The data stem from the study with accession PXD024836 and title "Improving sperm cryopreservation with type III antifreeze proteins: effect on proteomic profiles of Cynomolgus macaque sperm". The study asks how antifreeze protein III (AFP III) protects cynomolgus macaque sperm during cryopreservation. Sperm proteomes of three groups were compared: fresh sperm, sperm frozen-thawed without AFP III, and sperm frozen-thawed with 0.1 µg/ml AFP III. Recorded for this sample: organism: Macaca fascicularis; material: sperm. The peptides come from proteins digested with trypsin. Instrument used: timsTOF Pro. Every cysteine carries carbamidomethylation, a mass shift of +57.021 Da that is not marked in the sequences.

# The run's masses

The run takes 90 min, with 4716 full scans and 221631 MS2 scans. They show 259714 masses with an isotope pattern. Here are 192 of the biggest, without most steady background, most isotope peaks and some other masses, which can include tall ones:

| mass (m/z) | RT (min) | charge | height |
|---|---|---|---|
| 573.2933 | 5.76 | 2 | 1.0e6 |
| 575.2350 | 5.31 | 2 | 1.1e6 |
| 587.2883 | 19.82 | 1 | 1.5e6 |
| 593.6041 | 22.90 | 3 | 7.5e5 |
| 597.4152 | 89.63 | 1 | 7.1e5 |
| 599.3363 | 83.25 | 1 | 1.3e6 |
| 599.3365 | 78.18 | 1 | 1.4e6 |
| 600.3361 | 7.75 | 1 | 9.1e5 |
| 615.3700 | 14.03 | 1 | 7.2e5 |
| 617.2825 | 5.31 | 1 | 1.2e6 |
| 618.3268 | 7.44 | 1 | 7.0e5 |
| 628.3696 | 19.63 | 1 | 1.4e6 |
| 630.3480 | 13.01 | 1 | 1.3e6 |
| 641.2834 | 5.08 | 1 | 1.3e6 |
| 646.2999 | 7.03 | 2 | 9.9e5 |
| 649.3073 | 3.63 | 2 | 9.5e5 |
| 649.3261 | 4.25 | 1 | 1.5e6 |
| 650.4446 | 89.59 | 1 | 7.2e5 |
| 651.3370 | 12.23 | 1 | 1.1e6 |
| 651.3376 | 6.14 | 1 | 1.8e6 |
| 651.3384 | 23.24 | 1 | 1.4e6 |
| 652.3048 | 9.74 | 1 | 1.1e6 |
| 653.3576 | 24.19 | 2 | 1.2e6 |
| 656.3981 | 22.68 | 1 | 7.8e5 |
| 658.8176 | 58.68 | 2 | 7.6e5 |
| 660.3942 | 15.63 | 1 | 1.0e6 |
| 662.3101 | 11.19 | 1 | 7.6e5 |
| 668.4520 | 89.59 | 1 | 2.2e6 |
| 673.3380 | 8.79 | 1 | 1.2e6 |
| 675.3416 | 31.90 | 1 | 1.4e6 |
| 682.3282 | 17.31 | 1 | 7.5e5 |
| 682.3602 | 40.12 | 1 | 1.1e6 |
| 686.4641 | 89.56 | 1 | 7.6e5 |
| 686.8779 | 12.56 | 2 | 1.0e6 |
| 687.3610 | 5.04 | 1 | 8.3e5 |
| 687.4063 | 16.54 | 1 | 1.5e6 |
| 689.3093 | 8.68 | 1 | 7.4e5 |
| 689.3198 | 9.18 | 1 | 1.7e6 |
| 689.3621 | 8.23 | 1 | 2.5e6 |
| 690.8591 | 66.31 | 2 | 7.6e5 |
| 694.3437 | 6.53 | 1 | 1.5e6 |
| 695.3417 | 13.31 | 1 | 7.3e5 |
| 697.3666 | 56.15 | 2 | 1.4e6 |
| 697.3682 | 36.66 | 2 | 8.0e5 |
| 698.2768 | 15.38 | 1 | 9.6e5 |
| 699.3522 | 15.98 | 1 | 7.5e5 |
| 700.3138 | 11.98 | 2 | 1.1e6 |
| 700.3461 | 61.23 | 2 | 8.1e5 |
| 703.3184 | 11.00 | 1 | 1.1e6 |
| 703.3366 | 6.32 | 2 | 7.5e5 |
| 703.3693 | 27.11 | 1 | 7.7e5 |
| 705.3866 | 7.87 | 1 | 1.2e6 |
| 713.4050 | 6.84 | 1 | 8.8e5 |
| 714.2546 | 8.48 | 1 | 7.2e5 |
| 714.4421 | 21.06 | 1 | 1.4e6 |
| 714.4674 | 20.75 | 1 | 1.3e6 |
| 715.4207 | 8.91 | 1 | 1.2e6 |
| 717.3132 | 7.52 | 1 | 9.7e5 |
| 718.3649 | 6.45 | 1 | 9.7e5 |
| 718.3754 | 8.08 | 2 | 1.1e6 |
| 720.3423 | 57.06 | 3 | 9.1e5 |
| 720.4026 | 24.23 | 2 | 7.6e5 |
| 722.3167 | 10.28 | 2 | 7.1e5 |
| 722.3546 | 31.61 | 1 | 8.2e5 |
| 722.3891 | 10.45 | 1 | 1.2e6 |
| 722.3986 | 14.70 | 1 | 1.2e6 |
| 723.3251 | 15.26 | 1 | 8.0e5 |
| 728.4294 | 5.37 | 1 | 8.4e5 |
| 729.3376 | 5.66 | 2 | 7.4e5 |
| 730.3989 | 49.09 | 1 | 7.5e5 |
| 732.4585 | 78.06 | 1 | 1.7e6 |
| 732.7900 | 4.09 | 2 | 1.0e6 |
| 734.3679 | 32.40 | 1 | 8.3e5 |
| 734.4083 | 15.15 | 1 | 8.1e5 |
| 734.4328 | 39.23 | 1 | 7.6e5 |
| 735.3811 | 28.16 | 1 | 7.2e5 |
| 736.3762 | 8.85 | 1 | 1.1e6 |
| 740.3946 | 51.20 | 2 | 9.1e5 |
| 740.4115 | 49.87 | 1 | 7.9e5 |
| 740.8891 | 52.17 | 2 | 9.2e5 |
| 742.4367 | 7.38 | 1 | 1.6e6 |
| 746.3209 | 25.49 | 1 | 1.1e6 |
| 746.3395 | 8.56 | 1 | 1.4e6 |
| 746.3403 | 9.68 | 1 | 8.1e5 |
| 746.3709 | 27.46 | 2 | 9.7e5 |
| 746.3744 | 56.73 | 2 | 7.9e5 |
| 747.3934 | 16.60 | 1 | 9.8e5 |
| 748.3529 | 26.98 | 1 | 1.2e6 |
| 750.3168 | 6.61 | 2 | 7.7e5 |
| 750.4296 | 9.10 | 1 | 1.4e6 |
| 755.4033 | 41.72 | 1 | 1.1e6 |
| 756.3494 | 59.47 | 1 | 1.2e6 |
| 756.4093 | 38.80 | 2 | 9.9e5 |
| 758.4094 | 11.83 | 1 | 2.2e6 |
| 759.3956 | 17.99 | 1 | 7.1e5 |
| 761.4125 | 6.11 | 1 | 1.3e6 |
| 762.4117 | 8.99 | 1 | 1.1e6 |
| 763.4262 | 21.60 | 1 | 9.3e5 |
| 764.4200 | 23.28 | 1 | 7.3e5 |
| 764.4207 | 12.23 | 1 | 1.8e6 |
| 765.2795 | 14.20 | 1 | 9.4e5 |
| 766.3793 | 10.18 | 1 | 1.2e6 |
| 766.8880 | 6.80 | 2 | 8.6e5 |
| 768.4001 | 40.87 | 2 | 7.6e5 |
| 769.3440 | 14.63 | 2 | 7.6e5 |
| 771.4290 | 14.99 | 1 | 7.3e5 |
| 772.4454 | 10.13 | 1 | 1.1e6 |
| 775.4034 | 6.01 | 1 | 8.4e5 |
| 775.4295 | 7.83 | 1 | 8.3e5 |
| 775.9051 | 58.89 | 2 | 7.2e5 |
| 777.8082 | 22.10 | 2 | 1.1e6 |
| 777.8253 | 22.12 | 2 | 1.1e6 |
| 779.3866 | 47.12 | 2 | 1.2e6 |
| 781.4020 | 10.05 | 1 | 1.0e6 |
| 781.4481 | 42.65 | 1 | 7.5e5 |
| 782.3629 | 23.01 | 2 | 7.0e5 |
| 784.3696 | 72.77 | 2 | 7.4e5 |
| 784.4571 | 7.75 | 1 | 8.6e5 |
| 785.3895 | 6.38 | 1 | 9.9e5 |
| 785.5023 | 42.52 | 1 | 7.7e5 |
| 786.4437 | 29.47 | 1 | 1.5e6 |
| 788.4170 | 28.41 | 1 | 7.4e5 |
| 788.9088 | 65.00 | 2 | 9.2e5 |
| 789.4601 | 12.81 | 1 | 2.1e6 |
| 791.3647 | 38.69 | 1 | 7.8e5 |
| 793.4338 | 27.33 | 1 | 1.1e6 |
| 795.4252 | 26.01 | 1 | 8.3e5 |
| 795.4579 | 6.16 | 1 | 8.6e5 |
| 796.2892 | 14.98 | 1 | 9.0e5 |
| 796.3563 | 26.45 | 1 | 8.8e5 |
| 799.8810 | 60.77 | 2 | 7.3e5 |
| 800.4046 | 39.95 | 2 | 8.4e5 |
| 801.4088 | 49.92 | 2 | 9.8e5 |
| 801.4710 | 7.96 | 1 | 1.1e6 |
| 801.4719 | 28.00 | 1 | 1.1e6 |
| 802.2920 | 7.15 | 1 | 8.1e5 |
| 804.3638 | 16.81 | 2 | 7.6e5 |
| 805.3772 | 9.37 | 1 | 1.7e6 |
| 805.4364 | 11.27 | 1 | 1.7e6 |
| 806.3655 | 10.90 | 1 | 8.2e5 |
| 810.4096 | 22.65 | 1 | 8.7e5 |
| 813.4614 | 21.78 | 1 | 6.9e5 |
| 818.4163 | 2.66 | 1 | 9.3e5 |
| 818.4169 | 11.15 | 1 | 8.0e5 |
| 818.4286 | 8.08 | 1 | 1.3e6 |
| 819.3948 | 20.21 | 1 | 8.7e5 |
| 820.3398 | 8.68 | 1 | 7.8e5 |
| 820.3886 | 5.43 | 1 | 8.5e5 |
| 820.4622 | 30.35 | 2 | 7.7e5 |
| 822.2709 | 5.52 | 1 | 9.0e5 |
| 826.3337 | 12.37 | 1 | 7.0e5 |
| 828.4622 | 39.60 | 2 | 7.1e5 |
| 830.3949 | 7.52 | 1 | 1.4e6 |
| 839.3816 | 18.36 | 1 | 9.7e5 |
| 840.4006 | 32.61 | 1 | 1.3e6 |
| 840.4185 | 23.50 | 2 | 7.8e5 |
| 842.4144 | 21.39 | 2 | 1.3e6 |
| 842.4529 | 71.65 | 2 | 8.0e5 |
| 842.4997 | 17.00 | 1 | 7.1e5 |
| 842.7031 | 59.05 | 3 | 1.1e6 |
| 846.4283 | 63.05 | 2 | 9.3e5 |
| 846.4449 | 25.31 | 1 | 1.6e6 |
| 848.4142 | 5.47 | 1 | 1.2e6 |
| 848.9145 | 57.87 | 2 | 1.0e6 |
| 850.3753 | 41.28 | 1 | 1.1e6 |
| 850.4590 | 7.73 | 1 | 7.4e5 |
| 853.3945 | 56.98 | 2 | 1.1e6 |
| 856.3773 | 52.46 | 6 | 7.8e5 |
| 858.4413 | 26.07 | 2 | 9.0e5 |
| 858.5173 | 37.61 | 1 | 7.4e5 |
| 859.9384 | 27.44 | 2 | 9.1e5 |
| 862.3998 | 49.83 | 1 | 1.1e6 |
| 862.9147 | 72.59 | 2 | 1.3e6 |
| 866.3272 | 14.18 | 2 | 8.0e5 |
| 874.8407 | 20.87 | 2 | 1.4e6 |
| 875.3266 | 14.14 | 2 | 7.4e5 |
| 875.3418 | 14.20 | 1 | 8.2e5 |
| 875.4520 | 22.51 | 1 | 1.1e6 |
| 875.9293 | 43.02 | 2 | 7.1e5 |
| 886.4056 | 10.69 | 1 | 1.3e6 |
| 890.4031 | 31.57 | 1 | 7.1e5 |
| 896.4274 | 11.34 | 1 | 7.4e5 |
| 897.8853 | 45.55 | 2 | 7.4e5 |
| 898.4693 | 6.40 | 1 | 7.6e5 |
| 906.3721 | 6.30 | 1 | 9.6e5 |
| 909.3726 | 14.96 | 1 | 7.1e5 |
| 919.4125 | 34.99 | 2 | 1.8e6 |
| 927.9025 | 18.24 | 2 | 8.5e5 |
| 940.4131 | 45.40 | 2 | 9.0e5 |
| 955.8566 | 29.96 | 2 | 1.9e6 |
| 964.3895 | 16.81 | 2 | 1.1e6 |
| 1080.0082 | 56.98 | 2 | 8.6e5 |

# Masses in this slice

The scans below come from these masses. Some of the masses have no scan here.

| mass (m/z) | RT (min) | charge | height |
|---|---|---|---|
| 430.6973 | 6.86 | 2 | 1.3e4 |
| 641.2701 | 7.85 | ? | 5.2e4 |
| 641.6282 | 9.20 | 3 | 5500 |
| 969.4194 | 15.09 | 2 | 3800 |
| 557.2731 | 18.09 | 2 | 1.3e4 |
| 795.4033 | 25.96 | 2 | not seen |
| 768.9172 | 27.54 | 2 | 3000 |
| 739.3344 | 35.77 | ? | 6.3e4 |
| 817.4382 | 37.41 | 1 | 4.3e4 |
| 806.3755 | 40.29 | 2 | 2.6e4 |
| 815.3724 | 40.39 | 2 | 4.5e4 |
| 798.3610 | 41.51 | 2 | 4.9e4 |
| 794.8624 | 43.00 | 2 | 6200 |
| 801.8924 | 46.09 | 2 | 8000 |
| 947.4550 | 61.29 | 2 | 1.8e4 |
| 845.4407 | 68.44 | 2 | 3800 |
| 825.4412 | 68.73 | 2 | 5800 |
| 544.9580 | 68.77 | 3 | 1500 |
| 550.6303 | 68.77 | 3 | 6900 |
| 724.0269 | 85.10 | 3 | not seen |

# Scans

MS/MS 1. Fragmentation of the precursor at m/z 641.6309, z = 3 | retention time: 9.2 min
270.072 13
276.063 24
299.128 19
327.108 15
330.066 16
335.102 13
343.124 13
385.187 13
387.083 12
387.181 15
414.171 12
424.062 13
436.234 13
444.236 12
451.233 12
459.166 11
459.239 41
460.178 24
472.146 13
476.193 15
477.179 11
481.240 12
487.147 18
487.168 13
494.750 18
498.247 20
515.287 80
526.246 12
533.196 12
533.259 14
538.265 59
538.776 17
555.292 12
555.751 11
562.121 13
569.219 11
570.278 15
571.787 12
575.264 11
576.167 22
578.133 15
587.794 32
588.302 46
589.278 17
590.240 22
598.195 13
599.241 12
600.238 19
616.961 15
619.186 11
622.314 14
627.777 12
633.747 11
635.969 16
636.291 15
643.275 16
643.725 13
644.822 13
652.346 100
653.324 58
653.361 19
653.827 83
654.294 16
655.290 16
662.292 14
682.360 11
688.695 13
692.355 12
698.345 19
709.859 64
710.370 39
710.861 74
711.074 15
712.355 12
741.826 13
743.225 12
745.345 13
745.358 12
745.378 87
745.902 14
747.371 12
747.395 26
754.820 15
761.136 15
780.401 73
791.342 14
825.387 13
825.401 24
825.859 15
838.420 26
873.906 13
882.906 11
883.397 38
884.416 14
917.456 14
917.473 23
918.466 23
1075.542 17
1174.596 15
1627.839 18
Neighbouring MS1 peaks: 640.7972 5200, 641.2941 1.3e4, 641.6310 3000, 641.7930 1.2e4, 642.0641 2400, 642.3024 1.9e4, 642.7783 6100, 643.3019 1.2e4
Assignment: GTDCALMVSAHQHPATAR [99%]
Fragment ions:
m/z 459.24: y8 2+
m/z 460.18: DCAL internal
m/z 476.19: CALM internal
m/z 487.17: b5-H2O
m/z 494.75: y9 2+
m/z 515.29: y5
m/z 538.27: y10 2+
m/z 587.79: y11 2+
m/z 600.24: b6-H2O
m/z 627.78: b12-NH3 2+
m/z 635.97: precursor-NH3 3+
m/z 636.29: b12 2+
m/z 644.82: y12-NH3 2+
m/z 652.35: y6
m/z 653.32: y12 2+
m/z 653.83: y12 2+ 13C
m/z 709.86: y13 2+
m/z 745.38: y14 2+
m/z 780.40: y7
m/z 825.40: y15 2+
m/z 873.91: y16-H2O 2+
m/z 882.91: y16 2+
m/z 917.47: y8
m/z 1075.54: y10
m/z 1174.60: y11

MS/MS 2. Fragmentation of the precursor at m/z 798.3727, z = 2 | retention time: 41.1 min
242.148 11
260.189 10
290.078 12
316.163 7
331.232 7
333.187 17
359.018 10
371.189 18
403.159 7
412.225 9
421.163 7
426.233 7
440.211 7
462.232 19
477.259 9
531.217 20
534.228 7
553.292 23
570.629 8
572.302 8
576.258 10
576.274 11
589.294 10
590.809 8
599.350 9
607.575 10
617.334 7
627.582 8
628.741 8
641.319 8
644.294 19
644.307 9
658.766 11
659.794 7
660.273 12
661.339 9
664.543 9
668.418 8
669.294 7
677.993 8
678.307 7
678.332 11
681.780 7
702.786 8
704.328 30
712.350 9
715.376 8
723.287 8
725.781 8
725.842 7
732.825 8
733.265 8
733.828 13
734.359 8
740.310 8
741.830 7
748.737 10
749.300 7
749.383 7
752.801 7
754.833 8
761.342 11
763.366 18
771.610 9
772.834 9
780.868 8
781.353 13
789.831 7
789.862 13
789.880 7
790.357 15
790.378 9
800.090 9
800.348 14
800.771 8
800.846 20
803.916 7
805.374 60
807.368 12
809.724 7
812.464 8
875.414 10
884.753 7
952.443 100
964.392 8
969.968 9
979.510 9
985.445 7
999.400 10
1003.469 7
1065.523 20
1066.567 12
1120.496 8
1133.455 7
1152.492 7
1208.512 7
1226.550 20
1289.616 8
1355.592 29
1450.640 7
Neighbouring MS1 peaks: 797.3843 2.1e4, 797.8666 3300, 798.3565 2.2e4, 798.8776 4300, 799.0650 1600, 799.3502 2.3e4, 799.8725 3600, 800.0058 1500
Assignment: LQECIFTQNEWK [99%]
Fragment ions:
m/z 242.15: b2
m/z 316.16: y2-NH3
m/z 333.19: y2
m/z 371.19: b3
m/z 403.16: ECI internal
m/z 462.23: y3
m/z 531.22: b4
m/z 576.27: y4
m/z 644.31: b5
m/z 669.29: y10-NH3 2+
m/z 704.33: y5
m/z 732.83: y11-H2O 2+
m/z 741.83: y11 2+
m/z 789.86: precursor-NH3 2+
m/z 790.36: precursor-NH3 2+ 13C
m/z 805.37: y6
m/z 952.44: y7
m/z 1065.52: y8

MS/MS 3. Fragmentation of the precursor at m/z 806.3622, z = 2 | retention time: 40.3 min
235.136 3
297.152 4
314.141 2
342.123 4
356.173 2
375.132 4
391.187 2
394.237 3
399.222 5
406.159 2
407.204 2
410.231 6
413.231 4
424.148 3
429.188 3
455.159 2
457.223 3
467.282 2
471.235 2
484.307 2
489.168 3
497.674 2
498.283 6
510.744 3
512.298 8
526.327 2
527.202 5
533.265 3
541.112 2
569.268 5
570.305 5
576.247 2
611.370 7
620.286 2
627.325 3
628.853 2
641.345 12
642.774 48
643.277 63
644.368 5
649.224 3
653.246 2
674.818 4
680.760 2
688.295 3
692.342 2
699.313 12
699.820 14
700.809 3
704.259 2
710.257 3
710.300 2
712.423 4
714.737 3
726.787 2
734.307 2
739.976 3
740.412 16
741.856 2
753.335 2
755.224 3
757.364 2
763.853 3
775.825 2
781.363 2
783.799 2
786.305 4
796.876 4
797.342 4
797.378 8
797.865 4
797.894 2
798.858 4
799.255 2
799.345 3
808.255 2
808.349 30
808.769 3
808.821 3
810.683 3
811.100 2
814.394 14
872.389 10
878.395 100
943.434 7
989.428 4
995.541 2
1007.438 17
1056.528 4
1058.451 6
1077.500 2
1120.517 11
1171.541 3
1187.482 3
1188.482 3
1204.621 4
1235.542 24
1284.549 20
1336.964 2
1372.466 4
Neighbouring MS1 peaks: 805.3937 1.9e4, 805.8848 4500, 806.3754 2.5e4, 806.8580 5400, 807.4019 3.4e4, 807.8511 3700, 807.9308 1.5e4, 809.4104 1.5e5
Assignment: DVLPEDAGT[Dehydrated]YYCVK [80%]
Fragment ions:
m/z 569.27: y4
m/z 642.77: y11 2+
m/z 643.28: y11 2+ 13C
m/z 699.31: y12 2+
m/z 699.82: y12 2+ 13C
m/z 797.34: y6-H2O
m/z 797.38: b8
m/z 797.87: precursor-NH3 2+
m/z 872.39: y7
m/z 943.43: y8
m/z 1058.45: y9
m/z 1187.48: y10
m/z 1188.48: y10 13C
m/z 1284.55: y11

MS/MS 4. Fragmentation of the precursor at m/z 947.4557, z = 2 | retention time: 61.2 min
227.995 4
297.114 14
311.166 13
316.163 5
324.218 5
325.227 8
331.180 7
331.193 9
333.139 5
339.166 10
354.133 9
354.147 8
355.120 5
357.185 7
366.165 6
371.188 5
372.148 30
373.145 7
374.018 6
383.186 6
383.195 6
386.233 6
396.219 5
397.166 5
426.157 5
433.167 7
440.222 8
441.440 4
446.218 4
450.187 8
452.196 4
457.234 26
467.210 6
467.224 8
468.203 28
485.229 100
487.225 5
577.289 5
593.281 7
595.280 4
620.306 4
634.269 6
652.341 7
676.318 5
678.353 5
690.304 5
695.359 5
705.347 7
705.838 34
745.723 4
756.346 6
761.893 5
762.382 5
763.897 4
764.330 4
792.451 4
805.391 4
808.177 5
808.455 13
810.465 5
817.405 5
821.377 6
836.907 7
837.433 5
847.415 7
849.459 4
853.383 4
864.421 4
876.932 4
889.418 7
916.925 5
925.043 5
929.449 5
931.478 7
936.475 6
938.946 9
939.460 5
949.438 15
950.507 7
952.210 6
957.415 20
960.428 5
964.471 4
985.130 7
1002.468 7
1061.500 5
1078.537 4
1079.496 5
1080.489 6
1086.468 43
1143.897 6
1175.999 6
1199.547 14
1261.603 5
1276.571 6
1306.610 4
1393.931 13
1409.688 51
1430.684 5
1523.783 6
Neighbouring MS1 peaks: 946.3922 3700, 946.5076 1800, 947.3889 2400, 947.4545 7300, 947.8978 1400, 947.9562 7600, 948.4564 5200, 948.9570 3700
Assignment: EANGLPLIESNYFDPSK [99%]
Fragment ions:
m/z 297.11: b3-H2O
m/z 331.19: y3
m/z 354.15: b4-H2O
m/z 355.12: b4-NH3
m/z 372.15: b4
m/z 446.22: y4
m/z 457.23: a5
m/z 467.22: b5-H2O
m/z 468.20: b5-NH3
m/z 485.23: b5
m/z 593.28: y5
m/z 678.35: b7-NH3
m/z 695.36: b7
m/z 705.35: y12 2+
m/z 756.35: y6
m/z 761.89: y13 2+
m/z 808.46: b8
m/z 847.42: y15 2+
m/z 853.38: y7-NH3
m/z 938.95: precursor-NH3 2+
m/z 957.42: y8
m/z 1086.47: y9
m/z 1199.55: y10
m/z 1409.69: y12
m/z 1430.68: b13-H2O

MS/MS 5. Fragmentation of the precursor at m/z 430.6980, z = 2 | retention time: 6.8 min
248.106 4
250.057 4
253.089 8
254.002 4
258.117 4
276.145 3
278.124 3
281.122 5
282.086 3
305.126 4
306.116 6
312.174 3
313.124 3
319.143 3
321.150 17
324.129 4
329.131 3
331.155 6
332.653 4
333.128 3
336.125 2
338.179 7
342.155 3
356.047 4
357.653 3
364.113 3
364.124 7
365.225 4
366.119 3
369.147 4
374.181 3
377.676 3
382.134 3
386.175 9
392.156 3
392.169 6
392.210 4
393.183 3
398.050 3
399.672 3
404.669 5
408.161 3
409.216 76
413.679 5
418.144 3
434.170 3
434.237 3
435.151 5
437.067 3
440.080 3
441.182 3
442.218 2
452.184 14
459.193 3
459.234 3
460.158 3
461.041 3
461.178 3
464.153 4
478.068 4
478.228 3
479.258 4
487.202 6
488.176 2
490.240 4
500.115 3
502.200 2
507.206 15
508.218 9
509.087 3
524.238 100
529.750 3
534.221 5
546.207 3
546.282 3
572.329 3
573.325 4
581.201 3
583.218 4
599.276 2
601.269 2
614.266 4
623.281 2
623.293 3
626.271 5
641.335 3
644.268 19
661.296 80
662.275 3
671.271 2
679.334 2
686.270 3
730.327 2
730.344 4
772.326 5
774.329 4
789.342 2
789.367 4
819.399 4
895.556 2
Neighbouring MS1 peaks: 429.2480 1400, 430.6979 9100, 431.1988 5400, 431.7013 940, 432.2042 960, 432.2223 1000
Assignment: AQHDAYR [98%]
Fragment ions:
m/z 253.09: HD internal
m/z 319.14: b3-H2O
m/z 321.15: y2-NH3
m/z 324.13: HDA internal
m/z 331.16: y5 2+
m/z 338.18: y2
m/z 386.18: y6-H2O 2+
m/z 409.22: y3
m/z 434.17: b4-H2O
m/z 435.15: b4-NH3
m/z 452.18: b4
m/z 507.21: y4-NH3
m/z 524.24: y4
m/z 644.27: y5-NH3
m/z 661.30: y5
m/z 686.27: b6
m/z 772.33: y6-NH3
m/z 789.37: y6

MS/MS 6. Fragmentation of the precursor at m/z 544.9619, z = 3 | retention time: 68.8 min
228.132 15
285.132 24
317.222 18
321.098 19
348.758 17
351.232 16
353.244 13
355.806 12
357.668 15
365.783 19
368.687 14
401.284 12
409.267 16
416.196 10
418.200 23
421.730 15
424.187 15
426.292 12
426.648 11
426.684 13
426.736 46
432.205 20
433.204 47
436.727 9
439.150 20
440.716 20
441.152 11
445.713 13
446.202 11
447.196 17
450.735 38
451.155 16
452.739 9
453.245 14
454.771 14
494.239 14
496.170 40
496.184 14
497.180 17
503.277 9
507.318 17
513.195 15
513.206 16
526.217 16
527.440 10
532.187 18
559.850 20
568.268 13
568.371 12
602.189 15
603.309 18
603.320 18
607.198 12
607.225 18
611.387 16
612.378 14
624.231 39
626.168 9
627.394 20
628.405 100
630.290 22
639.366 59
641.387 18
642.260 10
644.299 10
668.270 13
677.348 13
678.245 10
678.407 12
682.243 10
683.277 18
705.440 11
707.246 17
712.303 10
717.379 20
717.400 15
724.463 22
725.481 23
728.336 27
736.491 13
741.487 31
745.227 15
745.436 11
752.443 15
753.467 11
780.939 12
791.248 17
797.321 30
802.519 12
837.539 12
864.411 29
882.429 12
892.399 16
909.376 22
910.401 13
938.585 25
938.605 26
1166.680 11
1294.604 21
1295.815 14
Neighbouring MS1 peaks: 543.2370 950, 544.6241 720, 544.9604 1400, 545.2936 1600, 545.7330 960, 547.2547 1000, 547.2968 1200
Assignment: unknown

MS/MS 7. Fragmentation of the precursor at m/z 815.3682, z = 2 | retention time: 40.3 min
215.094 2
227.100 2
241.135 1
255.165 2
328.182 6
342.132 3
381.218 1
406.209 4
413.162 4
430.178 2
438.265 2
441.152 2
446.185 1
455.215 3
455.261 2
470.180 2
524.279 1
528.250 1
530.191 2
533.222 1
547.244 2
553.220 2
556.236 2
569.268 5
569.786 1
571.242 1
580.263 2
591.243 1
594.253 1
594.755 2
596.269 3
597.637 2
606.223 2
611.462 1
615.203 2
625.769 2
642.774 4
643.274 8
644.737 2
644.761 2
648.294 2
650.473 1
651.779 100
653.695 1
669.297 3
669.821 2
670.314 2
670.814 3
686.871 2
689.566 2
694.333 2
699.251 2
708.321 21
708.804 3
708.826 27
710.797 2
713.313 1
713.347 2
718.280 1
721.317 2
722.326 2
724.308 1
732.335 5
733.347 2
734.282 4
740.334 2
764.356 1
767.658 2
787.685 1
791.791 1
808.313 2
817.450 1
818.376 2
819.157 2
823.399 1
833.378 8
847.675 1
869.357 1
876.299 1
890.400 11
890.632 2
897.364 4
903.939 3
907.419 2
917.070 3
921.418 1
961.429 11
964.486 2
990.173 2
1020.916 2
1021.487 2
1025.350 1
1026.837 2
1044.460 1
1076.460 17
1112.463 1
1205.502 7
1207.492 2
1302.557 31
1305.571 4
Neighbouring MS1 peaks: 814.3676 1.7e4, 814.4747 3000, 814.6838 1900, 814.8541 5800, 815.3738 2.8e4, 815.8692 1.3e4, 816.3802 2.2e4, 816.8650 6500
Assignment: DVLPEDAGTYYCVK [99%]
Fragment ions:
m/z 227.10: PE internal
m/z 328.18: b3
m/z 406.21: y3
m/z 413.16: PEDA internal
m/z 470.18: PEDAG internal
m/z 569.27: y4
m/z 594.25: y10-H2O 2+
m/z 594.76: y10-H2O 2+ 13C
m/z 642.77: y11-H2O 2+
m/z 643.27: y11-NH3 2+
m/z 651.78: y11 2+
m/z 669.30: b6
m/z 708.32: y12 2+
m/z 708.83: y12 2+ 13C
m/z 722.33: b7-H2O
m/z 732.34: y5
m/z 740.33: b7
m/z 833.38: y6
m/z 890.40: y7
m/z 961.43: y8
m/z 1076.46: y9
m/z 1205.50: y10
m/z 1302.56: y11

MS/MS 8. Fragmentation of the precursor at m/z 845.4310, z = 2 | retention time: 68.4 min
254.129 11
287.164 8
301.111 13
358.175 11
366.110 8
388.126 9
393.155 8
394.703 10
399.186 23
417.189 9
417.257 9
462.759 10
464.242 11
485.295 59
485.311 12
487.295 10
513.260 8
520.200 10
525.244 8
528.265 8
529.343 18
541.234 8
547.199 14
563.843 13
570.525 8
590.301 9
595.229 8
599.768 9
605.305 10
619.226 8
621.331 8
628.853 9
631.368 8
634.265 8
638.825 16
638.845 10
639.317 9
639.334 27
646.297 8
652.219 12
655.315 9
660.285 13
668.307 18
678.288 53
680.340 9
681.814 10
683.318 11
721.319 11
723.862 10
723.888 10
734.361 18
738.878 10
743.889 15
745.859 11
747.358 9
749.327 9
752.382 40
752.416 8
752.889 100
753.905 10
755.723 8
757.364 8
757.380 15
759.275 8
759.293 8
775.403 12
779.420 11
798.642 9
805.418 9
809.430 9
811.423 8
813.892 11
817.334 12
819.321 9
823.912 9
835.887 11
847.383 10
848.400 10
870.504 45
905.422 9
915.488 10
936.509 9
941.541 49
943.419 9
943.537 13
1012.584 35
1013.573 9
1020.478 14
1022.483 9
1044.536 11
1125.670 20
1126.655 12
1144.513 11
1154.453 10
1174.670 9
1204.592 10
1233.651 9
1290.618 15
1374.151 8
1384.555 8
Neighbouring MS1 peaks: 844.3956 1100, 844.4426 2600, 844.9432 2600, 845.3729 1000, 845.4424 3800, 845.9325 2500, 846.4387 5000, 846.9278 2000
Assignment: NTMSMLAANNLLAGLR [90%]
Fragment ions:
m/z 462.76: y9-NH3 2+
m/z 529.34: y5
m/z 547.20: b5-H2O
m/z 628.85: y12 2+
m/z 660.29: b6-H2O
m/z 678.29: b6
m/z 749.33: b7
m/z 779.42: y15-H2O 2+
m/z 870.50: y8
m/z 941.54: y9
m/z 1012.58: y10
m/z 1125.67: y11
m/z 1144.51: b11-NH3

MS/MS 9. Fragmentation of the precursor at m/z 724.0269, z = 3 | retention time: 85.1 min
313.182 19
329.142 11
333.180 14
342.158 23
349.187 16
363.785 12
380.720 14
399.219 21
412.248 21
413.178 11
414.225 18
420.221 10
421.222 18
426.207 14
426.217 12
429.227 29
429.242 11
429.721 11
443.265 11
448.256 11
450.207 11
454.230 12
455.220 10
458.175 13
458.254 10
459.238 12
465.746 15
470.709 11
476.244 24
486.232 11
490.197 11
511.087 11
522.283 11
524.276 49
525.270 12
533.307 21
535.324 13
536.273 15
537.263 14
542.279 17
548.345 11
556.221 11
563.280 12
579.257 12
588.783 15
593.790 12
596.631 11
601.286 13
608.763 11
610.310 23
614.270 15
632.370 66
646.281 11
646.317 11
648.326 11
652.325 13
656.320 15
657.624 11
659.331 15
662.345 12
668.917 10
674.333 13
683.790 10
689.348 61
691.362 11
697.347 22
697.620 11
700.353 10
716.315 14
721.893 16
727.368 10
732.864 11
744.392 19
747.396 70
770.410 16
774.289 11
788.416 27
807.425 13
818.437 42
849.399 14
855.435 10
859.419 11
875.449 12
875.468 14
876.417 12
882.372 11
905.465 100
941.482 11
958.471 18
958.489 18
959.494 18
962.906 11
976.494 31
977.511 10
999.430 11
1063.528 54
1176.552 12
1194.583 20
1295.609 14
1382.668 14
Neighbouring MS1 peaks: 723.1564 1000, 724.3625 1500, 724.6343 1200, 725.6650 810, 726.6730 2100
Assignment: NVVTQFVSTMSASADVLAMAK [99%]
Fragment ions:
m/z 313.18: b3
m/z 349.19: y3
m/z 399.22: ADVL internal
m/z 414.23: b4
m/z 420.22: y4
m/z 476.24: VTQF internal
m/z 524.28: b5-H2O
m/z 525.27: b5-NH3
m/z 533.31: y5
m/z 542.28: b5
m/z 588.78: y12-H2O 2+
m/z 632.37: y6
m/z 648.33: y13 2+
m/z 689.35: b6
m/z 732.86: y15-NH3 2+
m/z 747.40: y7
m/z 770.41: b7-H2O
m/z 788.42: b7
m/z 818.44: y8
m/z 875.47: b8
m/z 905.47: y9
m/z 958.49: b9-H2O
m/z 959.49: b9-NH3
m/z 976.49: b9
m/z 1063.53: y11
m/z 1176.55: b11-H2O
m/z 1194.58: b11
m/z 1295.61: y13
m/z 1382.67: y14

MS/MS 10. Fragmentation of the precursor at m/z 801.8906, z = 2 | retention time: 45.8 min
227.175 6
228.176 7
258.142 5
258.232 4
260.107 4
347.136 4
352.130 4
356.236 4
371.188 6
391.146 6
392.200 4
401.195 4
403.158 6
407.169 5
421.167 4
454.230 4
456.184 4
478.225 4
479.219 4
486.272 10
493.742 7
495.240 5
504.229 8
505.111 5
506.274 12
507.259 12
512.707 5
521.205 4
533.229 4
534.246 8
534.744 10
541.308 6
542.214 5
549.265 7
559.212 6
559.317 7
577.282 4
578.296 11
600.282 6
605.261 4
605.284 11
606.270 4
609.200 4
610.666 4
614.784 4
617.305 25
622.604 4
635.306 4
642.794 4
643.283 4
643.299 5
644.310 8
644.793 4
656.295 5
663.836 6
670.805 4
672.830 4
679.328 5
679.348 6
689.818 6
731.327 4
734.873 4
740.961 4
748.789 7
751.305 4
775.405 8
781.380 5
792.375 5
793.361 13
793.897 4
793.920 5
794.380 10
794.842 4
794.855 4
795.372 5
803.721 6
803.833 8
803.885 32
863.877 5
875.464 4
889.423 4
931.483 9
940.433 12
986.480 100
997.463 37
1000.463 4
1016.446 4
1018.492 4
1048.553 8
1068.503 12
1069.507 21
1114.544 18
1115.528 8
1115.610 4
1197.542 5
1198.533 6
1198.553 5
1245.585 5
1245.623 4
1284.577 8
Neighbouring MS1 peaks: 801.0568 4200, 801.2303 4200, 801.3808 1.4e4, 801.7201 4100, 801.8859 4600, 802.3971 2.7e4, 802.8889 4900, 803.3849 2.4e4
Assignment: LLMMQPDNTIGDVR [70%]
Fragment ions:
m/z 227.18: b2
m/z 391.15: MMQ internal
m/z 493.74: y9 2+
m/z 504.23: LMMQ internal
m/z 541.31: y5-H2O
m/z 549.27: y10-NH3 2+
m/z 559.32: y5
m/z 600.28: b5-NH3
m/z 614.78: y11-NH3 2+
m/z 617.31: b5
m/z 889.42: y8
m/z 986.48: y9
m/z 1114.54: y10
m/z 1197.54: b11-NH3
m/z 1198.55: b11-NH3 13C
m/z 1245.59: y11

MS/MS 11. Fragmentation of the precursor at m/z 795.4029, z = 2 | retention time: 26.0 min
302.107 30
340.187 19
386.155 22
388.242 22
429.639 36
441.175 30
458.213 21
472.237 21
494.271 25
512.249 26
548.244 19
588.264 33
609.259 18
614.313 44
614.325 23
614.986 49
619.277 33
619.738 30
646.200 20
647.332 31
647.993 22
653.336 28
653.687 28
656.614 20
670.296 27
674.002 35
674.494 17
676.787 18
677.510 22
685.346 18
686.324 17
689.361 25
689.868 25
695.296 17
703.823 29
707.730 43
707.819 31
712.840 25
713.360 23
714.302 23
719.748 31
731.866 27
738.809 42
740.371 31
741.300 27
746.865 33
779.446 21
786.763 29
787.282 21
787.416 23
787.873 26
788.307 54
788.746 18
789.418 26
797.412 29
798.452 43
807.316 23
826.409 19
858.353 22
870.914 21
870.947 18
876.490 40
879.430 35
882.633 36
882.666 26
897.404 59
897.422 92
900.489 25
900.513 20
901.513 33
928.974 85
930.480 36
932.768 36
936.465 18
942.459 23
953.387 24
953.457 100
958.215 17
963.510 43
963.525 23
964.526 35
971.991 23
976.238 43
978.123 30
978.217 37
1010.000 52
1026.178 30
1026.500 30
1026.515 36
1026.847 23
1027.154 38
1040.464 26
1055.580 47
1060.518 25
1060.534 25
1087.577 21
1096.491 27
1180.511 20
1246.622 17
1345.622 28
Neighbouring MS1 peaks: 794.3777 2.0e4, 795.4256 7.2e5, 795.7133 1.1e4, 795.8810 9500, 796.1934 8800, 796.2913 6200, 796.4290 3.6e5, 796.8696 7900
Assignment: PDMPSVSPGPQRPPK [55%]
Fragment ions:
m/z 441.18: b4
m/z 609.26: b6-H2O
m/z 689.36: y13 2+
m/z 689.87: y13 2+ 13C
m/z 714.30: b7
m/z 746.87: y14 2+
m/z 779.45: y7
m/z 876.49: y8
m/z 963.53: y9

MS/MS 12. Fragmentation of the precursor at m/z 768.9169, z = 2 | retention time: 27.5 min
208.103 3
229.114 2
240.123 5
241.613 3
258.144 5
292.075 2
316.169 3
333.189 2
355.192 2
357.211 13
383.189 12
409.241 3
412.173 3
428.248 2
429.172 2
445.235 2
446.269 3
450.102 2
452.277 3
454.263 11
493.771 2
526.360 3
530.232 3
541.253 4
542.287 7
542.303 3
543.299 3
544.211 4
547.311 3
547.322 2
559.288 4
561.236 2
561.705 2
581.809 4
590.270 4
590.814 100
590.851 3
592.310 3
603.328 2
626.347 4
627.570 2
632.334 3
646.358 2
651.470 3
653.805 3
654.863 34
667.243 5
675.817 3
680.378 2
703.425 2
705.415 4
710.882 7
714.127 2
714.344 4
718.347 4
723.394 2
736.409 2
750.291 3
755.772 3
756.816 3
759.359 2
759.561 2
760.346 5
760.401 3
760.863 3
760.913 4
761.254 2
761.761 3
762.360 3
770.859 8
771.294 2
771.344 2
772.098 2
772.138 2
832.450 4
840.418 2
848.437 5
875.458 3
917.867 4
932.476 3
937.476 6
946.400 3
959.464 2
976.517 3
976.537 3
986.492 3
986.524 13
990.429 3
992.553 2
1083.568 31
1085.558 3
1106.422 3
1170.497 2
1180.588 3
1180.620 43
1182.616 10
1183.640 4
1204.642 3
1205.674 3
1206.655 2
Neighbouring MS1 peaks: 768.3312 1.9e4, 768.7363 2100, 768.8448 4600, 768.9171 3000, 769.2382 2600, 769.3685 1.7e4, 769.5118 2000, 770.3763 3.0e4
Assignment: VEKPPPGEGVTLWK [99%]
Fragment ions:
m/z 229.11: b2
m/z 258.14: EK internal
m/z 316.17: y2-NH3
m/z 333.19: y2
m/z 355.19: EKP internal
m/z 357.21: b3
m/z 445.24: y8 2+
m/z 446.27: y3
m/z 454.26: b4
m/z 493.77: y9 2+
m/z 542.30: y10 2+
m/z 547.32: y4
m/z 581.81: y11-H2O 2+
m/z 590.81: y11 2+
m/z 646.36: y12-NH3 2+
m/z 654.86: y12 2+
m/z 703.43: y6
m/z 710.88: y13-NH3 2+
m/z 760.40: precursor-NH3 2+
m/z 832.45: y7
m/z 986.52: y9
m/z 1083.57: y10
m/z 1180.62: y11
m/z 1204.64: b12

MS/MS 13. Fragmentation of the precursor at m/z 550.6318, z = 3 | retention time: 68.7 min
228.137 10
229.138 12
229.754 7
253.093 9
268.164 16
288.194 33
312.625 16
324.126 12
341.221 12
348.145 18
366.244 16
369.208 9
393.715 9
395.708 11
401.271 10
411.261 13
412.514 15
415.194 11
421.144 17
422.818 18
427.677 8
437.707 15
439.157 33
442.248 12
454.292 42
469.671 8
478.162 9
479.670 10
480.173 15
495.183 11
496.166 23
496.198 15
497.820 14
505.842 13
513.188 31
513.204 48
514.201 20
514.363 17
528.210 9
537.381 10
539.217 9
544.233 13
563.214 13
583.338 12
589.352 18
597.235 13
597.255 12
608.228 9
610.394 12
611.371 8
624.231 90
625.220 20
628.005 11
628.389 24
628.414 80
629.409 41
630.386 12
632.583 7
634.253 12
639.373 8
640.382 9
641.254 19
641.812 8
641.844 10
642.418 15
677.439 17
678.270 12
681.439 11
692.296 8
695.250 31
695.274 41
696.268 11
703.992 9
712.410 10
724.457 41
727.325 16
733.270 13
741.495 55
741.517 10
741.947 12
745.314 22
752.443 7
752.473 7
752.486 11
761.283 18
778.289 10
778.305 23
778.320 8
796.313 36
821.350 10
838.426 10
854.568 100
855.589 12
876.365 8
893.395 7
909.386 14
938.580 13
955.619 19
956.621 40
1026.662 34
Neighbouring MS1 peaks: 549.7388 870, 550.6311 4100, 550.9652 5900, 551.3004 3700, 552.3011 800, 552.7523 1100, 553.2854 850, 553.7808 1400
Assignment: HDADGQATLLNLLLR [99%]
Fragment ions:
m/z 253.09: b2
m/z 312.63: b6 2+
m/z 324.13: b3
m/z 348.15: b7 2+
m/z 421.14: b4-H2O
m/z 439.16: b4
m/z 478.16: b5-H2O
m/z 514.36: y4
m/z 624.23: b6
m/z 628.41: y5
m/z 695.27: b7
m/z 724.46: y6-NH3
m/z 741.50: y6
m/z 778.31: b8-H2O
m/z 796.31: b8
m/z 854.57: y7
m/z 955.62: y8
m/z 1026.66: y9

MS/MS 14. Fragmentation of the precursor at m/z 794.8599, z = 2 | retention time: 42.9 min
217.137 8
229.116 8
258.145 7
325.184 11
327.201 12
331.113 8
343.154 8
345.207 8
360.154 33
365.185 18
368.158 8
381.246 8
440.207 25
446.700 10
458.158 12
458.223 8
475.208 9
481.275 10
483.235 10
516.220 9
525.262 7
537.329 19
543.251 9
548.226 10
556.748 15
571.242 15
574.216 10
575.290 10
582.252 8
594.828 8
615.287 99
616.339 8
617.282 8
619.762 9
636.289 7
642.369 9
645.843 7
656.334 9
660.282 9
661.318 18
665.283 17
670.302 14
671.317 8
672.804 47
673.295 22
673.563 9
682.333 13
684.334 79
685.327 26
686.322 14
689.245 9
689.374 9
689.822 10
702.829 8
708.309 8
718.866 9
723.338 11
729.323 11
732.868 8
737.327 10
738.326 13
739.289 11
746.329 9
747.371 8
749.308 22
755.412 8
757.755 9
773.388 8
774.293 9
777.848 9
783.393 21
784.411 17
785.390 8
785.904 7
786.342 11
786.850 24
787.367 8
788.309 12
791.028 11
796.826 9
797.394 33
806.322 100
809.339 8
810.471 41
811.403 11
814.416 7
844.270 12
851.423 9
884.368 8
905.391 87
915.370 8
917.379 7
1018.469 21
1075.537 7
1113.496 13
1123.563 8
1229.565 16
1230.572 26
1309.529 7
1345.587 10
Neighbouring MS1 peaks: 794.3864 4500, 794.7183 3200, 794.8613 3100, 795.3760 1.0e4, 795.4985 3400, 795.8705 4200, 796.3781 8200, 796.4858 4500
Assignment: IMDPNIVGSEHYDV [99%]
Fragment ions:
m/z 217.14: a2
m/z 325.18: PNI internal
m/z 327.20: NIV internal
m/z 360.15: b3
m/z 440.21: DPNI internal
m/z 481.28: PNIVG internal
m/z 543.25: a5
m/z 571.24: b5
m/z 615.29: y11 2+
m/z 656.33: a6
m/z 670.30: b12-NH3 2+
m/z 672.80: y12 2+
m/z 684.33: b6
m/z 729.32: y13-H2O 2+
m/z 738.33: y13 2+
m/z 749.31: y6
m/z 783.39: b7
m/z 786.34: precursor-NH3 2+
m/z 788.31: y7-H2O
m/z 806.32: y7
m/z 905.39: y8
m/z 1018.47: y9
m/z 1229.57: y11

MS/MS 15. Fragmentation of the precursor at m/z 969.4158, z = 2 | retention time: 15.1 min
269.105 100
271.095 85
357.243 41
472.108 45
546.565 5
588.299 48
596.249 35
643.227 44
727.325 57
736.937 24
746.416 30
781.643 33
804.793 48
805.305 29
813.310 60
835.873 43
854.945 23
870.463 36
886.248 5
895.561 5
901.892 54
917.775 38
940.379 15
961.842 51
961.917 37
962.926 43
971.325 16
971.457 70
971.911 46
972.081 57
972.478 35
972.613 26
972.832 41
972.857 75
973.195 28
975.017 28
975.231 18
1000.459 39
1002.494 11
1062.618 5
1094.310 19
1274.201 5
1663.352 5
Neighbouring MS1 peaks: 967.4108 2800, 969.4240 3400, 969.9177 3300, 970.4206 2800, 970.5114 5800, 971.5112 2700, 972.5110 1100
Assignment: HMPTEESGAPQEGDDLPK [40%]
Fragment ions:
m/z 269.11: b2
m/z 357.24: y3
m/z 596.25: b5
m/z 727.33: y14-H2O 2+
m/z 940.38: b9

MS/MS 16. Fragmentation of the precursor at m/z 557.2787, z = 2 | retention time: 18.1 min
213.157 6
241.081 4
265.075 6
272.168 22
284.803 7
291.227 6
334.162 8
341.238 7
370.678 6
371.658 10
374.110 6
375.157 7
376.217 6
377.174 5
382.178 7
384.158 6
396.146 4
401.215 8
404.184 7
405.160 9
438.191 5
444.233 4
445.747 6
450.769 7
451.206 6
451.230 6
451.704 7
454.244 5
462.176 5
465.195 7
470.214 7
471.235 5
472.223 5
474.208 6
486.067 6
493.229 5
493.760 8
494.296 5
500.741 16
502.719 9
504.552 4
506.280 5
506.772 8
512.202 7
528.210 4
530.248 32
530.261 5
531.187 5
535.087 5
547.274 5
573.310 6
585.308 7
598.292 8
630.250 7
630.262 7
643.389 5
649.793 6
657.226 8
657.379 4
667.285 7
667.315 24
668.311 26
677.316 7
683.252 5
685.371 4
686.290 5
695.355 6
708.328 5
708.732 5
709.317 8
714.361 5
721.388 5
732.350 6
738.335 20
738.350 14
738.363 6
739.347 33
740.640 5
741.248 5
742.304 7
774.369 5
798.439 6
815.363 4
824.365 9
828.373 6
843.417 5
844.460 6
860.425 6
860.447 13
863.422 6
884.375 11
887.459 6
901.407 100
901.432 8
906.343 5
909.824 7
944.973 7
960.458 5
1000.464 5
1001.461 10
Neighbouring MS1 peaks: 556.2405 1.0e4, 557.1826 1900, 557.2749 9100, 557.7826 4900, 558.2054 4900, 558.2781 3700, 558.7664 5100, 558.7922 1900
Assignment: IVYAHEEPR [99%]
Fragment ions:
m/z 213.16: b2
m/z 272.17: y2
m/z 334.16: y5 2+
m/z 376.22: b3
m/z 396.15: HEE internal
m/z 401.22: y3
m/z 451.21: y7 2+
m/z 500.74: y8 2+
m/z 530.26: y4
m/z 667.32: y5
m/z 695.36: b6-H2O
m/z 738.35: y6
m/z 884.38: y7-NH3
m/z 901.41: y7
m/z 1000.46: y8

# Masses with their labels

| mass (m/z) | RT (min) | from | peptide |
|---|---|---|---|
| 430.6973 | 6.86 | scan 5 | AQHDAYR |
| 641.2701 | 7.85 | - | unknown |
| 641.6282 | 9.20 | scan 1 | GTDCALMVSAHQHPATAR |
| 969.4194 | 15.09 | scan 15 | HMPTEESGAPQEGDDLPK (only a guess) |
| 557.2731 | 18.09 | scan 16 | IVYAHEEPR |
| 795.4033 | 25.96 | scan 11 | PDMPSVSPGPQRPPK (uncertain) |
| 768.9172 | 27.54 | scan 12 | VEKPPPGEGVTLWK |
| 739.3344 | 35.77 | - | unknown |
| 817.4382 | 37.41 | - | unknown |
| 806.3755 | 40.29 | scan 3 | DVLPEDAGT[Dehydrated]YYCVK (uncertain) |
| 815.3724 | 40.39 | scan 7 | DVLPEDAGTYYCVK |
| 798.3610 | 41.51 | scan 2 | LQECIFTQNEWK |
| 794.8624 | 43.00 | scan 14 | IMDPNIVGSEHYDV |
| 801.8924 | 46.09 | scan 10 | LLMMQPDNTIGDVR (uncertain) |
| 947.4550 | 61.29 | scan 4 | EANGLPLIESNYFDPSK |
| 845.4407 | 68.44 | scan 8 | NTMSMLAANNLLAGLR |
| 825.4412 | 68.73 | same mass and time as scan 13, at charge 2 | HDADGQATLLNLLLR |
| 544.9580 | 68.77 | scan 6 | unknown |
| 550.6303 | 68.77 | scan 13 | HDADGQATLLNLLLR |
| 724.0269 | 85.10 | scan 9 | NVVTQFVSTMSASADVLAMAK |